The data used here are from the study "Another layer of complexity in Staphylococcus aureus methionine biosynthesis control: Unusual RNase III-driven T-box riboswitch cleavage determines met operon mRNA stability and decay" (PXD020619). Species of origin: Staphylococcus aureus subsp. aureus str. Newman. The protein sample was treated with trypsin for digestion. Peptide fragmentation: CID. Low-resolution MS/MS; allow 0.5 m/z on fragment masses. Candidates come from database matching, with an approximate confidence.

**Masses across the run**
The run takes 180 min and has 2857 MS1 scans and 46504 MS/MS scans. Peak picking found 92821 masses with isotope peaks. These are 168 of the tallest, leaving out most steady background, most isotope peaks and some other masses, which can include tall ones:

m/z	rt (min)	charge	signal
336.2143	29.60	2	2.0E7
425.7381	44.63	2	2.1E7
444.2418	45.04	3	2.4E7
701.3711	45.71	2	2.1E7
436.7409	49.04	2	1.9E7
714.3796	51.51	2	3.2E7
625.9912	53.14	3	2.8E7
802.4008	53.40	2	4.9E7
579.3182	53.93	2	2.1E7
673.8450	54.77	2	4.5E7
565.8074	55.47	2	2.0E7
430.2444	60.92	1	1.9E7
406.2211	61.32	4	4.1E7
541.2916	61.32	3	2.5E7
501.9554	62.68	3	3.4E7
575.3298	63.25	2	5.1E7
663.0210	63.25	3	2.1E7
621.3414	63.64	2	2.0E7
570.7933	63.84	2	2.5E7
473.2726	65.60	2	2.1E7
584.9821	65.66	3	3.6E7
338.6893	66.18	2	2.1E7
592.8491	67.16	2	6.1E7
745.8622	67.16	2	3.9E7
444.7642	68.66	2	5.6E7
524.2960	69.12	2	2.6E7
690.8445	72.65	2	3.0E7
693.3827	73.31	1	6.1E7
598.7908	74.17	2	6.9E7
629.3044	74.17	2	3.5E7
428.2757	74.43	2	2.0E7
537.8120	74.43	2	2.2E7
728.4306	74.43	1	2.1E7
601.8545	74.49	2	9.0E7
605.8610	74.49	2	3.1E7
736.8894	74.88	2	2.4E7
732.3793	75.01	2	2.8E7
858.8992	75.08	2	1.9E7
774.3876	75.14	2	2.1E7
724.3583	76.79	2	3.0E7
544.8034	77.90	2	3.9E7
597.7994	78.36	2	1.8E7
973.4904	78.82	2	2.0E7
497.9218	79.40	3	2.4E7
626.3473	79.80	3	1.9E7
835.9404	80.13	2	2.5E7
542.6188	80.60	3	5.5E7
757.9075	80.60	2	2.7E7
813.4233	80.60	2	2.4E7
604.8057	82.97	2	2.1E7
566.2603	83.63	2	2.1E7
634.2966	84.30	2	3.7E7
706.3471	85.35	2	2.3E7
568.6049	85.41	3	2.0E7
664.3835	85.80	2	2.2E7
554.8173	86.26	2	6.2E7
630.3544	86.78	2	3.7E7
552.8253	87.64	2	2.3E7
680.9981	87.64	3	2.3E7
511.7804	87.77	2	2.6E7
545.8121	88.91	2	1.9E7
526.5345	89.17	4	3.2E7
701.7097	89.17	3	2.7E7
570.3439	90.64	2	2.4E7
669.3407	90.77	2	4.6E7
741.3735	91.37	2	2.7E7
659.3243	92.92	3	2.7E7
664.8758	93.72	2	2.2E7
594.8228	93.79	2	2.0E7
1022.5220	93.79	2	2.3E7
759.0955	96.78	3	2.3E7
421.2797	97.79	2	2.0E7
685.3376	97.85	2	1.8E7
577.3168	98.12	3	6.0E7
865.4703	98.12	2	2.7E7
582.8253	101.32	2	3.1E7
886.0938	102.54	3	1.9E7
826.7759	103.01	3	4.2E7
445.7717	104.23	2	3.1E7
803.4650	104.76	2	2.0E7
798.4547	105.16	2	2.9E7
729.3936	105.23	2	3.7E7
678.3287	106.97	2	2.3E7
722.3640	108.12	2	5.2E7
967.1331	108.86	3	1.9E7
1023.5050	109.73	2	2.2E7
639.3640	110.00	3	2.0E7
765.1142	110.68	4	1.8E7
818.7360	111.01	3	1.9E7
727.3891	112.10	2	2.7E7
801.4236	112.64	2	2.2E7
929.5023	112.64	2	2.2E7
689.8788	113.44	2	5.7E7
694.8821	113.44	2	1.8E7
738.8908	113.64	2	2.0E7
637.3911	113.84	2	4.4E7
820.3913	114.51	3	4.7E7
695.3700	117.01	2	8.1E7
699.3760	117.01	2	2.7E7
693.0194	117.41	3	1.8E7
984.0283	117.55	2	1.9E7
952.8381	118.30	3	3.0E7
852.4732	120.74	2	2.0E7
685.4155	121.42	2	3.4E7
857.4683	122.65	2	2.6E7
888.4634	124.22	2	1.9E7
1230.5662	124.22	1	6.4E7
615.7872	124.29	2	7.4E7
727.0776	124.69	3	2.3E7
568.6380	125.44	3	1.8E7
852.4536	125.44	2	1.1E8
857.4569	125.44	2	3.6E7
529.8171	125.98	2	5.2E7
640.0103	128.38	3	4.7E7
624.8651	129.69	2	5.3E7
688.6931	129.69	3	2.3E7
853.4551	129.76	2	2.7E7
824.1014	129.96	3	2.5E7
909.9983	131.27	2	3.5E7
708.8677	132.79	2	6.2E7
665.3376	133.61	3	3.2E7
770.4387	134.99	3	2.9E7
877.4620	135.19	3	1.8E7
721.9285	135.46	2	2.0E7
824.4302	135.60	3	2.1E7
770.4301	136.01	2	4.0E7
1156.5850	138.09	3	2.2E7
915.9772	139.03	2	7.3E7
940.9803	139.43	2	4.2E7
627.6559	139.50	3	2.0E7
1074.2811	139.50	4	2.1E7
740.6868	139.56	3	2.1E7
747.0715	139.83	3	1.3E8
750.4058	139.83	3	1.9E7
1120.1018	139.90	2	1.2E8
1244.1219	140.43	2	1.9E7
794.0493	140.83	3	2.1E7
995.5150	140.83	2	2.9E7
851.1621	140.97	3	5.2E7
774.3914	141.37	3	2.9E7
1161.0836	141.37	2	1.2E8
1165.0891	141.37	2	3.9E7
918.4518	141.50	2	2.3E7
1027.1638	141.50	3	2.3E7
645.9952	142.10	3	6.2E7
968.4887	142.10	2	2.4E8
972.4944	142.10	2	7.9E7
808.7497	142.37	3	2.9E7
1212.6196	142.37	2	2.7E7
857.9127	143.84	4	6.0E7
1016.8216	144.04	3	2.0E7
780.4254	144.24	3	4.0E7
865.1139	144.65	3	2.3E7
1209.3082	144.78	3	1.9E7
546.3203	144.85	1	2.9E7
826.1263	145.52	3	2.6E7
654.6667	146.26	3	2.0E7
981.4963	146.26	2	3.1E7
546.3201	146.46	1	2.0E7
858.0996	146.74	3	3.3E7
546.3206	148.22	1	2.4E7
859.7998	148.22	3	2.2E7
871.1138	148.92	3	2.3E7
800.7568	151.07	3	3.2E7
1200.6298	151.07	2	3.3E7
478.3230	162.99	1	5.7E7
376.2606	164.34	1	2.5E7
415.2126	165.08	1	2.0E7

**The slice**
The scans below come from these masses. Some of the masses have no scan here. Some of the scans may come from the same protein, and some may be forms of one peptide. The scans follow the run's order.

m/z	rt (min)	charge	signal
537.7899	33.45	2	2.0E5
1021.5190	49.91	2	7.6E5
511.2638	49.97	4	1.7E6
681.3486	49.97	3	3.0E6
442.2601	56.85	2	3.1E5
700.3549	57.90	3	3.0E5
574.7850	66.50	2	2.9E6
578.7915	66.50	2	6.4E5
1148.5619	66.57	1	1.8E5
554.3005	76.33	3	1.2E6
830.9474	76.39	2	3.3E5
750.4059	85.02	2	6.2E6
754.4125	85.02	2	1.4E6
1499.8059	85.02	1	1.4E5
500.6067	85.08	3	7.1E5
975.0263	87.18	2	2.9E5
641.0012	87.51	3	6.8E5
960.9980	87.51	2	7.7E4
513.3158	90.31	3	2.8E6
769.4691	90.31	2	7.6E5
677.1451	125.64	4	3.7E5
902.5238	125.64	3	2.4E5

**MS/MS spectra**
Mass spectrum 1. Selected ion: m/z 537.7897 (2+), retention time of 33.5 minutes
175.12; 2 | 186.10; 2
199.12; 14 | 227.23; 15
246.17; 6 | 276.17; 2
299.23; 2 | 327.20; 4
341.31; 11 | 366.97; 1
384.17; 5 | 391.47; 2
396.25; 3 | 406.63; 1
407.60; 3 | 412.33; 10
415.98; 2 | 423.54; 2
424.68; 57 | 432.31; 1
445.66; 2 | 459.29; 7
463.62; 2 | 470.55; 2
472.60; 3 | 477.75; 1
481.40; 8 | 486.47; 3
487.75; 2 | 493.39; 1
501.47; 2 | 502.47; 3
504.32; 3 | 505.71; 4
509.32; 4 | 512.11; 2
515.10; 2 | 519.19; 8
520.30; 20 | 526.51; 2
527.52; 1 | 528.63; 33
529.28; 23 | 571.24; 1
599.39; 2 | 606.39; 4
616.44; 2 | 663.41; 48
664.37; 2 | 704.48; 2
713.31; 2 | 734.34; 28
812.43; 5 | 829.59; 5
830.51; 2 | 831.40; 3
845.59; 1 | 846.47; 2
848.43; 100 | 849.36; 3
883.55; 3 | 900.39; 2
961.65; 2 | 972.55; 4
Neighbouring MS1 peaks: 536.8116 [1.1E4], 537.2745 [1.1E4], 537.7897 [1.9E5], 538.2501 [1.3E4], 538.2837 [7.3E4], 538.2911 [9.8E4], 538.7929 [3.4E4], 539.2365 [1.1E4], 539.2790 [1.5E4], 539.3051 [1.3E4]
Top candidate: LINAGM[+15.9949]NVAR (high)
Fragment assignments:
199.12  a2
227.23  b2
246.17  y2
327.20  y3-H2O
341.31  b3
412.33  b4
424.68  y8++
459.29  y4
481.40  y9++
528.63  precursor-H2O++
599.39  b6-NH3
606.39  y5
663.41  y6
664.37  y6 13C
734.34  y7
812.43  b8-NH3
829.59  b8
831.40  y8-NH3
848.43  y8
849.36  y8 13C
883.55  b9-NH3
900.39  b9

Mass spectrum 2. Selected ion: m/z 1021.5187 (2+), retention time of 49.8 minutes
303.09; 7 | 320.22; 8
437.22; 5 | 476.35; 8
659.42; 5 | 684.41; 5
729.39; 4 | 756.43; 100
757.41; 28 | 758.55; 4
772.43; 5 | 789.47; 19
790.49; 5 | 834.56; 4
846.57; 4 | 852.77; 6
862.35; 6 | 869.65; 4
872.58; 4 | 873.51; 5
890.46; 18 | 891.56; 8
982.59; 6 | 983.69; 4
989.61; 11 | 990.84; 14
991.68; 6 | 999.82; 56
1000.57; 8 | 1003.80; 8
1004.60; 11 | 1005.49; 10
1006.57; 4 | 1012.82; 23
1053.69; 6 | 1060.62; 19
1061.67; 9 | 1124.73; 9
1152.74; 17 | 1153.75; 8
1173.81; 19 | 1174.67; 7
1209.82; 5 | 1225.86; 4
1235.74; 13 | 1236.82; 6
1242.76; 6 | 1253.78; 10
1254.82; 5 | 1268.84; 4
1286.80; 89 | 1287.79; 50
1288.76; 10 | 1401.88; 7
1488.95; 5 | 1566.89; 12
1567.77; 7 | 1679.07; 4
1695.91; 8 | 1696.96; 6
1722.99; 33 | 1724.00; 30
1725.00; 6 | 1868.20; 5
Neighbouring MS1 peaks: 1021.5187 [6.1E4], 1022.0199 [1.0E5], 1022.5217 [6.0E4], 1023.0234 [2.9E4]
Top candidate: YRPHSDIIAVTPSEETAR (high)
Fragment assignments:
303.09  b2-NH3
320.22  b2
476.35  y4
756.43  b6
757.41  b6 13C
772.43  y7-NH3
789.47  y7
790.49  y7 13C
869.65  b7
872.58  y8-H2O
873.51  y8-NH3
890.46  y8
891.56  y8 13C
982.59  b8
983.69  b8 13C
989.61  y9
1012.82  precursor-H2O++
1053.69  b9
1060.62  y10
1061.67  y10 13C
1124.73  a10
1152.74  b10
1153.75  b10 13C
1173.81  y11
1174.67  y11 13C
1225.86  a11
1235.74  b11-H2O
1253.78  b11
1254.82  b11 13C
1268.84  y12-H2O
1286.80  y12
1287.79  y12 13C
1401.88  y13
1488.95  y14
1566.89  b14
1567.77  b14 13C
1695.91  b15
1696.96  b15 13C
1722.99  y16
1724.00  y16 13C
1868.20  b17

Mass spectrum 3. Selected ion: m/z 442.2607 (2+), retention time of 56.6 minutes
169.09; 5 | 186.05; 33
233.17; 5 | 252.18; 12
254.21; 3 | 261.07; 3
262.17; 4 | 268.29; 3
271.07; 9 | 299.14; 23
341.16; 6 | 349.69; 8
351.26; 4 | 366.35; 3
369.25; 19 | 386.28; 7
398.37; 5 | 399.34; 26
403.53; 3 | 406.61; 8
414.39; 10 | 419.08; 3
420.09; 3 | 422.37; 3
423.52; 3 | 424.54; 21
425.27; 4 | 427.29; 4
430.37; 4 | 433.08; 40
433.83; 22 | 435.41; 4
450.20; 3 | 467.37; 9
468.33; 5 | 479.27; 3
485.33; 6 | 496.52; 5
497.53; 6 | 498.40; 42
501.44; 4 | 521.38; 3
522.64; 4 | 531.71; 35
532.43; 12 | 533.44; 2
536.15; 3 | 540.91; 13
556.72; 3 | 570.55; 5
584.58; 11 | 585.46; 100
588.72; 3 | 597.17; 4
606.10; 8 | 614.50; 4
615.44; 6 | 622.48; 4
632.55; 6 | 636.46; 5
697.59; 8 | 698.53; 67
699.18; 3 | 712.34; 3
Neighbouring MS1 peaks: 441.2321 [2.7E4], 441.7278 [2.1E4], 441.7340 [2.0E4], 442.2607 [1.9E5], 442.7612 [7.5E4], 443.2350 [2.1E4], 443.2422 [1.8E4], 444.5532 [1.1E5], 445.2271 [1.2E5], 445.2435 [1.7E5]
Top candidate: ANISVFPK[+8.0142] (high)
Fragment assignments:
169.09  b2-NH3
186.05  b2
252.18  y2
299.14  b3
369.25  b4-NH3
386.28  b4
399.34  y3
433.08  precursor-H2O++
467.37  b5-H2O
485.33  b5
498.40  y4
585.46  y5
614.50  b6-H2O
615.44  b6-NH3
632.55  b6
698.53  y6

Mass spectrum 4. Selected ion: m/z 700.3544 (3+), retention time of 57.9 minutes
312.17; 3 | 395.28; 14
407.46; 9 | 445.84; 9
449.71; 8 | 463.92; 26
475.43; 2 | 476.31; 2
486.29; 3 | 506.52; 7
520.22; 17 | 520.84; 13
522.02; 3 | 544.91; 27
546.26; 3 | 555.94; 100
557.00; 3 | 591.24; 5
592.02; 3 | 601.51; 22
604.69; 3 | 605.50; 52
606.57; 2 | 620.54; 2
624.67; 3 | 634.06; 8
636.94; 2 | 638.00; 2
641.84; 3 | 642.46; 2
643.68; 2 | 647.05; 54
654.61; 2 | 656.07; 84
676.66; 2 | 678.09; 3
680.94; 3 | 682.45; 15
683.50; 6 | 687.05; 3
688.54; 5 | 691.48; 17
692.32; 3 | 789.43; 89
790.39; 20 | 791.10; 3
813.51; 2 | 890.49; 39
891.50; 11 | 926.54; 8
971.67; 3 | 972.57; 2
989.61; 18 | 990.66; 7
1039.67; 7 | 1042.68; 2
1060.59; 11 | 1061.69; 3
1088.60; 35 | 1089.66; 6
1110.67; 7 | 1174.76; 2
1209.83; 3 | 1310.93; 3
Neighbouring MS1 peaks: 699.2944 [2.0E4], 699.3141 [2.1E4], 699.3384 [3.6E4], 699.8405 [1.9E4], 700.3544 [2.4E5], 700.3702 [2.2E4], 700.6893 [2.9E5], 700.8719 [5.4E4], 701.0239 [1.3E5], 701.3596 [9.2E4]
Top candidate: [+57.0215]-YRPHSDIIAVTPSEETAR (low); alternatively YRPH[+57.0215]SDIIAVTPSEETAR (very low)
Localization is not certain.
Fragment assignments, assuming the first:
395.28  y7++
407.46  b6++
445.84  y8++
463.92  b7++
520.22  b8++
555.94  b9++
605.50  b10++ or y5
647.05  b11-H2O++
656.07  b11++
789.43  y7
790.39  y7 13C
890.49  y8
891.50  y8 13C
926.54  b7
989.61  y9
990.66  y9 13C
1039.67  b8
1060.59  y10
1061.69  y10 13C
1110.67  b9
1209.83  b10

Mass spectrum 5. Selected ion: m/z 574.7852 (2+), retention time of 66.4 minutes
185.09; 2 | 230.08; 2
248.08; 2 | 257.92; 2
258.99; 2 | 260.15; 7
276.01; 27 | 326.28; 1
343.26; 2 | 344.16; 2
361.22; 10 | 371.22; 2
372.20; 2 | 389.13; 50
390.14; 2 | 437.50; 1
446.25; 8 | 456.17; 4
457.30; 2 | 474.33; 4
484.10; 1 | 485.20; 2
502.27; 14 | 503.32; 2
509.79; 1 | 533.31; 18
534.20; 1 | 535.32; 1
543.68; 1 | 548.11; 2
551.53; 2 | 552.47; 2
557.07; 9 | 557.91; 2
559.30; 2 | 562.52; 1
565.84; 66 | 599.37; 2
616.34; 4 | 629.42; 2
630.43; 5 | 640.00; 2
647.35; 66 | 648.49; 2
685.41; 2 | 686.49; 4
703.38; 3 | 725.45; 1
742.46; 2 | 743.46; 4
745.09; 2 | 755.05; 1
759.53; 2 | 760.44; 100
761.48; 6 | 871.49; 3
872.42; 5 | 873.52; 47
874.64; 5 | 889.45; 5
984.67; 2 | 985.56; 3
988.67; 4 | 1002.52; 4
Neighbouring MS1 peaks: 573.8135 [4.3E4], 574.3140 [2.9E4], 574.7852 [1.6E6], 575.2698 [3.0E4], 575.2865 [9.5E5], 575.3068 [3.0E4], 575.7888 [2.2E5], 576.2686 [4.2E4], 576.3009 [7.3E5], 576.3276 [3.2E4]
Top candidate: C[+57.0215]DILNSGELK (high)
Fragment assignments:
260.15  y2
276.01  b2
361.22  a3
389.13  b3
390.14  b3 13C
446.25  y4
474.33  a4
502.27  b4
503.32  b4 13C
533.31  y5
534.20  y5 13C
565.84  precursor-H2O++
616.34  b5
629.42  y6-H2O
647.35  y6
648.49  y6 13C
703.38  b6
760.44  y7
761.48  y7 13C
871.49  b8-H2O
872.42  b8-NH3
873.52  y8
874.64  y8 13C
889.45  b8
985.56  b9-NH3
988.67  y9
1002.52  b9

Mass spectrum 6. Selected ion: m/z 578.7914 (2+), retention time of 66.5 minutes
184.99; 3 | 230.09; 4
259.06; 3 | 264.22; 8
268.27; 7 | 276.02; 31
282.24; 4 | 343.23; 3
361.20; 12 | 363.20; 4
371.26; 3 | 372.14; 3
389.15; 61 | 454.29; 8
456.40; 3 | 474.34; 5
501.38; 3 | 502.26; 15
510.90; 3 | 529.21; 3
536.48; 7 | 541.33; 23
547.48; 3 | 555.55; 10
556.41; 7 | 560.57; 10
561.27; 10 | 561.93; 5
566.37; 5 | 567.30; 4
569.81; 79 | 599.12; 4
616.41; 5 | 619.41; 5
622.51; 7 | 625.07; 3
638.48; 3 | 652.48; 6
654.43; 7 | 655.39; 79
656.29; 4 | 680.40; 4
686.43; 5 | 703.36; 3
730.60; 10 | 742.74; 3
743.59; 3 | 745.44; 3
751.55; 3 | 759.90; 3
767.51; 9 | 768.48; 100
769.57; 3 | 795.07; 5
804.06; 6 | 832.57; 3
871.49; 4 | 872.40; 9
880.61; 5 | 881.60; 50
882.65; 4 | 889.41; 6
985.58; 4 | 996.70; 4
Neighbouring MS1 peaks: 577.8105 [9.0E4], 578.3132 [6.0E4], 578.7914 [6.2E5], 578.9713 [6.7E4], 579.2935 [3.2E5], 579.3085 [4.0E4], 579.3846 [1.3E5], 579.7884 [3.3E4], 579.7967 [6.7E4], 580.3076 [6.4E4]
Compared with scan 5, the neutral mass is about 8.01 Da heavier. Shared peaks include that scan's b2, b3, b4, b5, b6 and b8. Moved by the same mass: that scan's y2 to 268.27, y4 to 454.29, y5 to 541.33, y6 to 655.39, y7 to 768.48.
Top candidate: C[+57.0215]DILNSGELK[+8.0142] (high)
Fragment assignments:
268.27  y2
276.02  b2
361.20  a3
371.26  b3-H2O
389.15  b3
454.29  y4
474.34  a4
502.26  b4
541.33  y5
569.81  precursor-H2O++
616.41  b5
655.39  y6
656.29  y6 13C
703.36  b6
768.48  y7
769.57  y7 13C
872.40  b8-NH3
881.60  y8
882.65  y8 13C
889.41  b8

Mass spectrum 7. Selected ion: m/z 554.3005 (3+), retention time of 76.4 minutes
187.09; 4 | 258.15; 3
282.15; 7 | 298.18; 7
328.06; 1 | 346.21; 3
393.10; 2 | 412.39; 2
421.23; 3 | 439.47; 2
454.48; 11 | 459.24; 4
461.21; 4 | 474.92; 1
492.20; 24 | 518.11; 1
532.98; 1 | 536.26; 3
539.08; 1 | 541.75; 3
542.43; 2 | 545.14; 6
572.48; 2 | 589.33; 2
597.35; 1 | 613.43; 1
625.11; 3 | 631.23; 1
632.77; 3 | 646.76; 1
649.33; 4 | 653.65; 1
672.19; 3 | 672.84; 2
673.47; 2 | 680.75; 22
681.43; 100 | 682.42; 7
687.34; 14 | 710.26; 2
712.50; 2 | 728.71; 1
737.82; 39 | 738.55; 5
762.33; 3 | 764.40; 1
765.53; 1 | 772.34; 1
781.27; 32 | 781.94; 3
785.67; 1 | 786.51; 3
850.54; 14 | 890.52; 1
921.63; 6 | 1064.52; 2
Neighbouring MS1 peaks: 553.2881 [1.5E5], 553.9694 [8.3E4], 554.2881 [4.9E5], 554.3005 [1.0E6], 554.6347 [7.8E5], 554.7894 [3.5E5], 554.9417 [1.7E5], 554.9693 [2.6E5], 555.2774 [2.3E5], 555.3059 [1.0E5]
Top candidate: VSLPGITEK[+8.0142]DAEDIR[+10.0083] (high)
Fragment assignments:
187.09  b2
282.15  b3-H2O
298.18  y2
454.48  b5 or y12+++
492.20  y13+++
625.11  b12++
632.77  y11++
681.43  y12++
737.82  y13++
781.27  y14++

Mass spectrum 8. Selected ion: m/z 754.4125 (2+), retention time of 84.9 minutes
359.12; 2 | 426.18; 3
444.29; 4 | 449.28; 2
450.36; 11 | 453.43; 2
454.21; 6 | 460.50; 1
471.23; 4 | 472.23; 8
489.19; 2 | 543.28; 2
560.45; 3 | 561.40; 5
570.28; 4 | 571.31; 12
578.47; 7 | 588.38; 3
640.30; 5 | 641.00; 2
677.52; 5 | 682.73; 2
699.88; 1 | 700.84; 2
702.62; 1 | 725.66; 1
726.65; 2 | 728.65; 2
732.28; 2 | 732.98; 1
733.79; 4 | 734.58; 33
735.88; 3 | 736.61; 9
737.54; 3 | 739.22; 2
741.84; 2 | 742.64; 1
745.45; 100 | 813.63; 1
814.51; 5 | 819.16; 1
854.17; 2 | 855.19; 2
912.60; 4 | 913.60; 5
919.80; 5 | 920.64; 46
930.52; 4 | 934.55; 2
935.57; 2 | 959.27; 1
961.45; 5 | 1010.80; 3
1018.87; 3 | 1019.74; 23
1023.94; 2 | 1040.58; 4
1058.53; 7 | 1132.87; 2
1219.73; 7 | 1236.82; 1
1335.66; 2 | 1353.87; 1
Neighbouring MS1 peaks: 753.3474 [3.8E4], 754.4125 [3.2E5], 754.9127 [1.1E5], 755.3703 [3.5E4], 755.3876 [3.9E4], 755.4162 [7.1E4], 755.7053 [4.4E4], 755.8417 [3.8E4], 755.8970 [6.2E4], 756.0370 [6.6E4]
Top candidate: QC[+57.0215]SIVWGVQPVVK[+8.0142] (high)
Fragment assignments:
359.12  b3-NH3
450.36  y4
471.23  b4-H2O
472.23  b4-NH3
489.19  b4
561.40  y5-NH3
570.28  b5-H2O
571.31  b5-NH3
578.47  y5
588.38  b5
677.52  y6
734.58  y7
745.45  precursor-H2O++
814.51  b7-NH3
912.60  b8-H2O
913.60  b8-NH3
920.64  y8
930.52  b8
1019.74  y9
1040.58  b9-H2O
1058.53  b9
1132.87  y10
1219.73  y11

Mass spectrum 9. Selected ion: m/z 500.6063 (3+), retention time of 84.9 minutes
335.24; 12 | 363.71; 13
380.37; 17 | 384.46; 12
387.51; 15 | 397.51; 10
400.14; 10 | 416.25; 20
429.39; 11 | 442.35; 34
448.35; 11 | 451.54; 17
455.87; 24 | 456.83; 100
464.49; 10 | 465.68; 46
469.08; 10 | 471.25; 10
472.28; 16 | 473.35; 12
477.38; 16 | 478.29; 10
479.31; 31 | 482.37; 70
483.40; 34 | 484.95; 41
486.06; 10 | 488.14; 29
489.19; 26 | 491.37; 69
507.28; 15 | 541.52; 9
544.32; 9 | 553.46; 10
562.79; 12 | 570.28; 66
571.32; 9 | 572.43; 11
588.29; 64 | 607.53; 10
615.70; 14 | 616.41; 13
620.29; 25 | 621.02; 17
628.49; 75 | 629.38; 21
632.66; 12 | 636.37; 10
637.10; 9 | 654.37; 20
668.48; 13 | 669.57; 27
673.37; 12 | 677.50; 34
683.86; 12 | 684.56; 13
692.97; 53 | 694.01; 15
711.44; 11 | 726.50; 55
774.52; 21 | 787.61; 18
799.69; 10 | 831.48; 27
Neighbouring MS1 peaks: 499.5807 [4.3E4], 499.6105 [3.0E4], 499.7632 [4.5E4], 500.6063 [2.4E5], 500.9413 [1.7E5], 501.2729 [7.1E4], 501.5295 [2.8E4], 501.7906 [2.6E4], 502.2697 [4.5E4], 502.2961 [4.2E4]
Relative to scan 8, this peptide measures about 8.01 Da lighter. Recurring here: that scan's b5. Moved by the same mass: that scan's y4 to 442.35, y5 to 570.28, y6 to 669.57, y7 to 726.50.
Top candidate: QC[+57.0215]SIVWGVQPVVK (high)
Fragment assignments:
335.24  y6++
363.71  y7++
416.25  b7++
442.35  y4
456.83  y8++
465.68  b8++
471.25  b4-H2O
562.79  y10++
570.28  y5
571.32  y5 13C
588.29  b5
669.57  y6
677.50  b12++
726.50  y7
774.52  b6
831.48  b7

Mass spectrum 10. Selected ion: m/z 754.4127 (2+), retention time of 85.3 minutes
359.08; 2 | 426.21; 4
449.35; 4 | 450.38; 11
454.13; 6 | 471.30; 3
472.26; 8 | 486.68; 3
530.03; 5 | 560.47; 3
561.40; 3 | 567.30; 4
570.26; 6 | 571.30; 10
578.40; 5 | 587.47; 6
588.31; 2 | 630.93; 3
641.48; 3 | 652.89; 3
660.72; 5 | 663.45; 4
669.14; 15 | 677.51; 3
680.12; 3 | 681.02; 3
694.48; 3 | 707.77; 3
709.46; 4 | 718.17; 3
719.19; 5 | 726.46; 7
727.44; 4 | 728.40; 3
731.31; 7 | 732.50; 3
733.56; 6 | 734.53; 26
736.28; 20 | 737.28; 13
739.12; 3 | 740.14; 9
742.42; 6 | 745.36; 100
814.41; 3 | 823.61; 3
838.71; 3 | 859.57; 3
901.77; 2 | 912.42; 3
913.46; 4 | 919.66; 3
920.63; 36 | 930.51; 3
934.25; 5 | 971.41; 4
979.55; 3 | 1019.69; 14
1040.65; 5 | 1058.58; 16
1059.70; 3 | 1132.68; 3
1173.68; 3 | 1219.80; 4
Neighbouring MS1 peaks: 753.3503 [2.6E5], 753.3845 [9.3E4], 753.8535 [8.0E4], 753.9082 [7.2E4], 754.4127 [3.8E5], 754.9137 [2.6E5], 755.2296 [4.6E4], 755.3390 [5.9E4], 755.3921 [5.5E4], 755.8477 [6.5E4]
Same precursor as scan 8 and at about the same time. Shared peaks include scan 8's y4, y5, y6, y7, y8, y9, y10 and y11.
Top candidate: QC[+57.0215]SIVWGVQPVVK[+8.0142] (high)
Fragment assignments:
359.08  b3-NH3
450.38  y4
471.30  b4-H2O
472.26  b4-NH3
561.40  y5-NH3
570.26  b5-H2O
571.30  b5-NH3
578.40  y5
677.51  y6
734.53  y7
745.36  precursor-H2O++
814.41  b7-NH3
912.42  b8-H2O
913.46  b8-NH3
920.63  y8
930.51  b8
1019.69  y9
1040.65  b9-H2O
1058.58  b9
1059.70  b9 13C
1132.68  y10
1219.80  y11

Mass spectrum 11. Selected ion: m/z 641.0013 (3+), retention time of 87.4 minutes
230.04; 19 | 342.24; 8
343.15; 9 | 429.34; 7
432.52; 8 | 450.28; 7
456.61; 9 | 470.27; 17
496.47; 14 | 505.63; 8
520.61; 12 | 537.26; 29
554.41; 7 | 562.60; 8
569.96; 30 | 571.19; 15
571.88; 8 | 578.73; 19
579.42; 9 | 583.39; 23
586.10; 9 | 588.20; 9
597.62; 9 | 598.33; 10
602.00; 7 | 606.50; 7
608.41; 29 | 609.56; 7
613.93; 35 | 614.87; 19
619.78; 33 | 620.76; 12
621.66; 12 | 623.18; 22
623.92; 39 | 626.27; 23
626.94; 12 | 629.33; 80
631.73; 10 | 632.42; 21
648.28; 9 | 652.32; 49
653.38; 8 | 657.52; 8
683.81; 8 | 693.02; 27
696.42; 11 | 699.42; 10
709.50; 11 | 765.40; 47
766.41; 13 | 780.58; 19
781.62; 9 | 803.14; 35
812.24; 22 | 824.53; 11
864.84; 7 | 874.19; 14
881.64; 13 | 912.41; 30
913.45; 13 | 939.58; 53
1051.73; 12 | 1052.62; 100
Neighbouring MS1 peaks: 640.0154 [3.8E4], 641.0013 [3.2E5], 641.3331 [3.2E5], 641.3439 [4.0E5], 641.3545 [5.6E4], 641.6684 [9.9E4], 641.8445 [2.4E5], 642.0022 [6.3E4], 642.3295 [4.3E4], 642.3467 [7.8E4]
Top candidate: LGKPVITATQM[+15.9949]LDSM[+15.9949]QR (high)
Fragment assignments:
432.52  b9-H2O++
450.28  y3
496.47  b10-H2O++
505.63  b10++
520.61  y8++
537.26  y4
569.96  b11-H2O++
608.41  b6
609.56  b6 13C
652.32  y5
653.38  y5 13C
657.52  y11++
683.81  b13-H2O++
693.02  b13++
709.50  b7
765.40  y6
766.41  y6 13C
780.58  b8
781.62  b8 13C
812.24  y14++
874.19  b16++
881.64  b9
912.41  y7
913.45  y7 13C

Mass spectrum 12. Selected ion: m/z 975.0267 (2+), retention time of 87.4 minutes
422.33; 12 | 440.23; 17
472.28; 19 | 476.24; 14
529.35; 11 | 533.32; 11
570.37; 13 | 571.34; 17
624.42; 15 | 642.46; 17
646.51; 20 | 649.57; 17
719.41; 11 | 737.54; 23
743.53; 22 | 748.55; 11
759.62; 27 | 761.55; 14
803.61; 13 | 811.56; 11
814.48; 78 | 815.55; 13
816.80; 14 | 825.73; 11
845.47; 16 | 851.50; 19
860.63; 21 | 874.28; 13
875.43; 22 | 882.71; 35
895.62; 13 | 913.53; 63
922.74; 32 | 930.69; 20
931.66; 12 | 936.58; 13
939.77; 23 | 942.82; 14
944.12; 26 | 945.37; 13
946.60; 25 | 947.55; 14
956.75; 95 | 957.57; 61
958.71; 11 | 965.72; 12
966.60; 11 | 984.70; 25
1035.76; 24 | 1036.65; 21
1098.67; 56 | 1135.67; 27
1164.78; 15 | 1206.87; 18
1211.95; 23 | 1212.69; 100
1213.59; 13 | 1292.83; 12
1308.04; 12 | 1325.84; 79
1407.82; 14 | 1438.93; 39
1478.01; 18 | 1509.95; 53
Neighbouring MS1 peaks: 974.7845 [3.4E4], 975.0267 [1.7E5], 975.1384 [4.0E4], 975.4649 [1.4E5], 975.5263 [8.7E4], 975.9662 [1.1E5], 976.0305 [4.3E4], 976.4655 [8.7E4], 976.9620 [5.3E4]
Top candidate: K[+8.0142]STDALLNNAVATAVETGR[+10.0083] (high)
Fragment assignments:
422.33  b4-H2O
440.23  b4
472.28  y4
571.34  y5
624.42  b6
642.46  y6
737.54  b7
743.53  y7
814.48  y8
815.55  y8 13C
851.50  b8
895.62  y9-H2O
913.53  y9
984.70  y10
1098.67  y11
1135.67  b11
1206.87  b12
1212.69  y12
1213.59  y12 13C
1325.84  y13
1438.93  y14
1478.01  b15
1509.95  y15

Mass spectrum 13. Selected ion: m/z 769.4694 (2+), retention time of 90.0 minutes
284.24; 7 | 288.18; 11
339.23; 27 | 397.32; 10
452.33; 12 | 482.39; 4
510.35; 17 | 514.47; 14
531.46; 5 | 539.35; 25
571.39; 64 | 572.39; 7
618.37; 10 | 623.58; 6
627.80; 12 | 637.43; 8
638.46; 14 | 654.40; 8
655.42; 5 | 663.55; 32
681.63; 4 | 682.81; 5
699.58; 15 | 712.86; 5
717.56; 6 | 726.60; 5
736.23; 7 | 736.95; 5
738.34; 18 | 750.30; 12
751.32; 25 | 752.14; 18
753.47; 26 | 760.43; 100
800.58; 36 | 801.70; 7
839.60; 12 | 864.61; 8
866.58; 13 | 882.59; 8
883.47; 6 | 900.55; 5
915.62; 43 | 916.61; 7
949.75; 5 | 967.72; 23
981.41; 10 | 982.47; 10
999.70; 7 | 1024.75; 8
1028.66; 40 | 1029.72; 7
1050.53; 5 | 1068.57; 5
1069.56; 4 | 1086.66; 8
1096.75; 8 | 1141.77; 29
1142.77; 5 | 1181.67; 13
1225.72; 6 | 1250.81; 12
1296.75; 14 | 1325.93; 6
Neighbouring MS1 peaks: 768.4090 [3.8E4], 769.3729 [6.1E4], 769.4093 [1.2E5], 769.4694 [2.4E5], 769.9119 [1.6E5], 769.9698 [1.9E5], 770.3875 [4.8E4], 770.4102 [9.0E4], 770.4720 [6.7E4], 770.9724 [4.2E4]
Top candidate: IVAILLDTKGPEIR (high)
Fragment assignments:
284.24  b3
288.18  y2
397.32  b4
482.39  a5
510.35  b5
514.47  y4
571.39  y5
572.39  y5 13C
623.58  b6
663.55  y12++
681.63  y6-H2O
699.58  y6
760.43  precursor-H2O++
800.58  y7
801.70  y7 13C
839.60  b8
915.62  y8
916.61  y8 13C
949.75  b9-H2O
967.72  b9
1024.75  b10
1028.66  y9
1029.72  y9 13C
1141.77  y10
1142.77  y10 13C
1250.81  b12
1325.93  y12

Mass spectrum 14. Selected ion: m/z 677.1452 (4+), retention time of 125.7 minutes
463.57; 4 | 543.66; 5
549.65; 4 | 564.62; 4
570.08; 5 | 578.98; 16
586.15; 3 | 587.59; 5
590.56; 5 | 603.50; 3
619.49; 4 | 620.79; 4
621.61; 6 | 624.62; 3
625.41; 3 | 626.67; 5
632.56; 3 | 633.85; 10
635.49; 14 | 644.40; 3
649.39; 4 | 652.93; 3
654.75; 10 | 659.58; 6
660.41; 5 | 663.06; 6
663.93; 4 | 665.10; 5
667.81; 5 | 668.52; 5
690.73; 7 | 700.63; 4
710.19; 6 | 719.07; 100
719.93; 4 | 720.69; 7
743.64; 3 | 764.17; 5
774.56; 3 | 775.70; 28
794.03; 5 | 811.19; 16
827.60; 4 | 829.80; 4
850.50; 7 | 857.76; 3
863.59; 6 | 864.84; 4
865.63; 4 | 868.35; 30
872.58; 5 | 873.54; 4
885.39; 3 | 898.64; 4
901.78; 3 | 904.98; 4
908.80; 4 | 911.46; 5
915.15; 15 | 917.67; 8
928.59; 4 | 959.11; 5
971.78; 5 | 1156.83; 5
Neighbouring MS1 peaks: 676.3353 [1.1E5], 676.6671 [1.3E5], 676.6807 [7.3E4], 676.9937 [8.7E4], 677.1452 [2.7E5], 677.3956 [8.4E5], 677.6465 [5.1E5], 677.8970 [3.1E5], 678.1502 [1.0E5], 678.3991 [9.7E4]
Top candidate: TKLVETSLVNAIGISVAHTALNLNVK (fairly high)
Fragment assignments:
578.98  b11++
633.85  y12++
635.49  b12++
700.63  y6
719.07  y14++
775.70  y15++
811.19  y16++
868.35  y17++
917.67  y18++ or b18++
1156.83  b11

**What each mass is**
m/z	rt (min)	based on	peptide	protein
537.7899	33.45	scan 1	LINAGM[+15.9949]NVAR	pyk
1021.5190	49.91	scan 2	YRPHSDIIAVTPSEETAR	pyk
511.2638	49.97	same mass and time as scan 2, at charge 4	YRPHSDIIAVTPSEETAR	pyk
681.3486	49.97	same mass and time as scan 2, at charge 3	YRPHSDIIAVTPSEETAR	pyk
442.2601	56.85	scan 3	ANISVFPK[+8.0142]	pyk
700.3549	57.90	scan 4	[+57.0215]-YRPHSDIIAVTPSEETAR (only a guess)	pyk, if the peptide is right
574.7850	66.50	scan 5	C[+57.0215]DILNSGELK	pyk
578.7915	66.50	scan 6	C[+57.0215]DILNSGELK[+8.0142]	pyk
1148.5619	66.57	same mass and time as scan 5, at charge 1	C[+57.0215]DILNSGELK	pyk
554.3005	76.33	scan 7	VSLPGITEK[+8.0142]DAEDIR[+10.0083]	pyk
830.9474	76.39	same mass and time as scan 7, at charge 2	VSLPGITEK[+8.0142]DAEDIR[+10.0083]	pyk
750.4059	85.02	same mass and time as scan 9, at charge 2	QC[+57.0215]SIVWGVQPVVK	pyk
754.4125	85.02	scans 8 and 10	QC[+57.0215]SIVWGVQPVVK[+8.0142]	pyk
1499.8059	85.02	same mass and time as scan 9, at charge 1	QC[+57.0215]SIVWGVQPVVK	pyk
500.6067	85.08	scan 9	QC[+57.0215]SIVWGVQPVVK	pyk
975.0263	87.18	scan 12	K[+8.0142]STDALLNNAVATAVETGR[+10.0083]	pyk
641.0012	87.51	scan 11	LGKPVITATQM[+15.9949]LDSM[+15.9949]QR	pyk
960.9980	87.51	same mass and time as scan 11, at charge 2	LGKPVITATQM[+15.9949]LDSM[+15.9949]QR	pyk
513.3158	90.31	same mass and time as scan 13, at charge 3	IVAILLDTKGPEIR	pyk
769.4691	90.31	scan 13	IVAILLDTKGPEIR	pyk
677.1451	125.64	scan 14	TKLVETSLVNAIGISVAHTALNLNVK	pyk
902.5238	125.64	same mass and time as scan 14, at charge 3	TKLVETSLVNAIGISVAHTALNLNVK	pyk

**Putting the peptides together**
- Scans 1, 2, 3, 5, 6, 7, 8, 9, 10, 11, 12, 13 and 14: 10 peptides of Pyruvate kinase (pyk, Q99TG5). These scans cover residues 23-32, 60-73, 144-153, 165-179, 212-219, 269-285, 348-373, 391-421 and 425-443 of its 585 residues. Scan 4 may belong here too.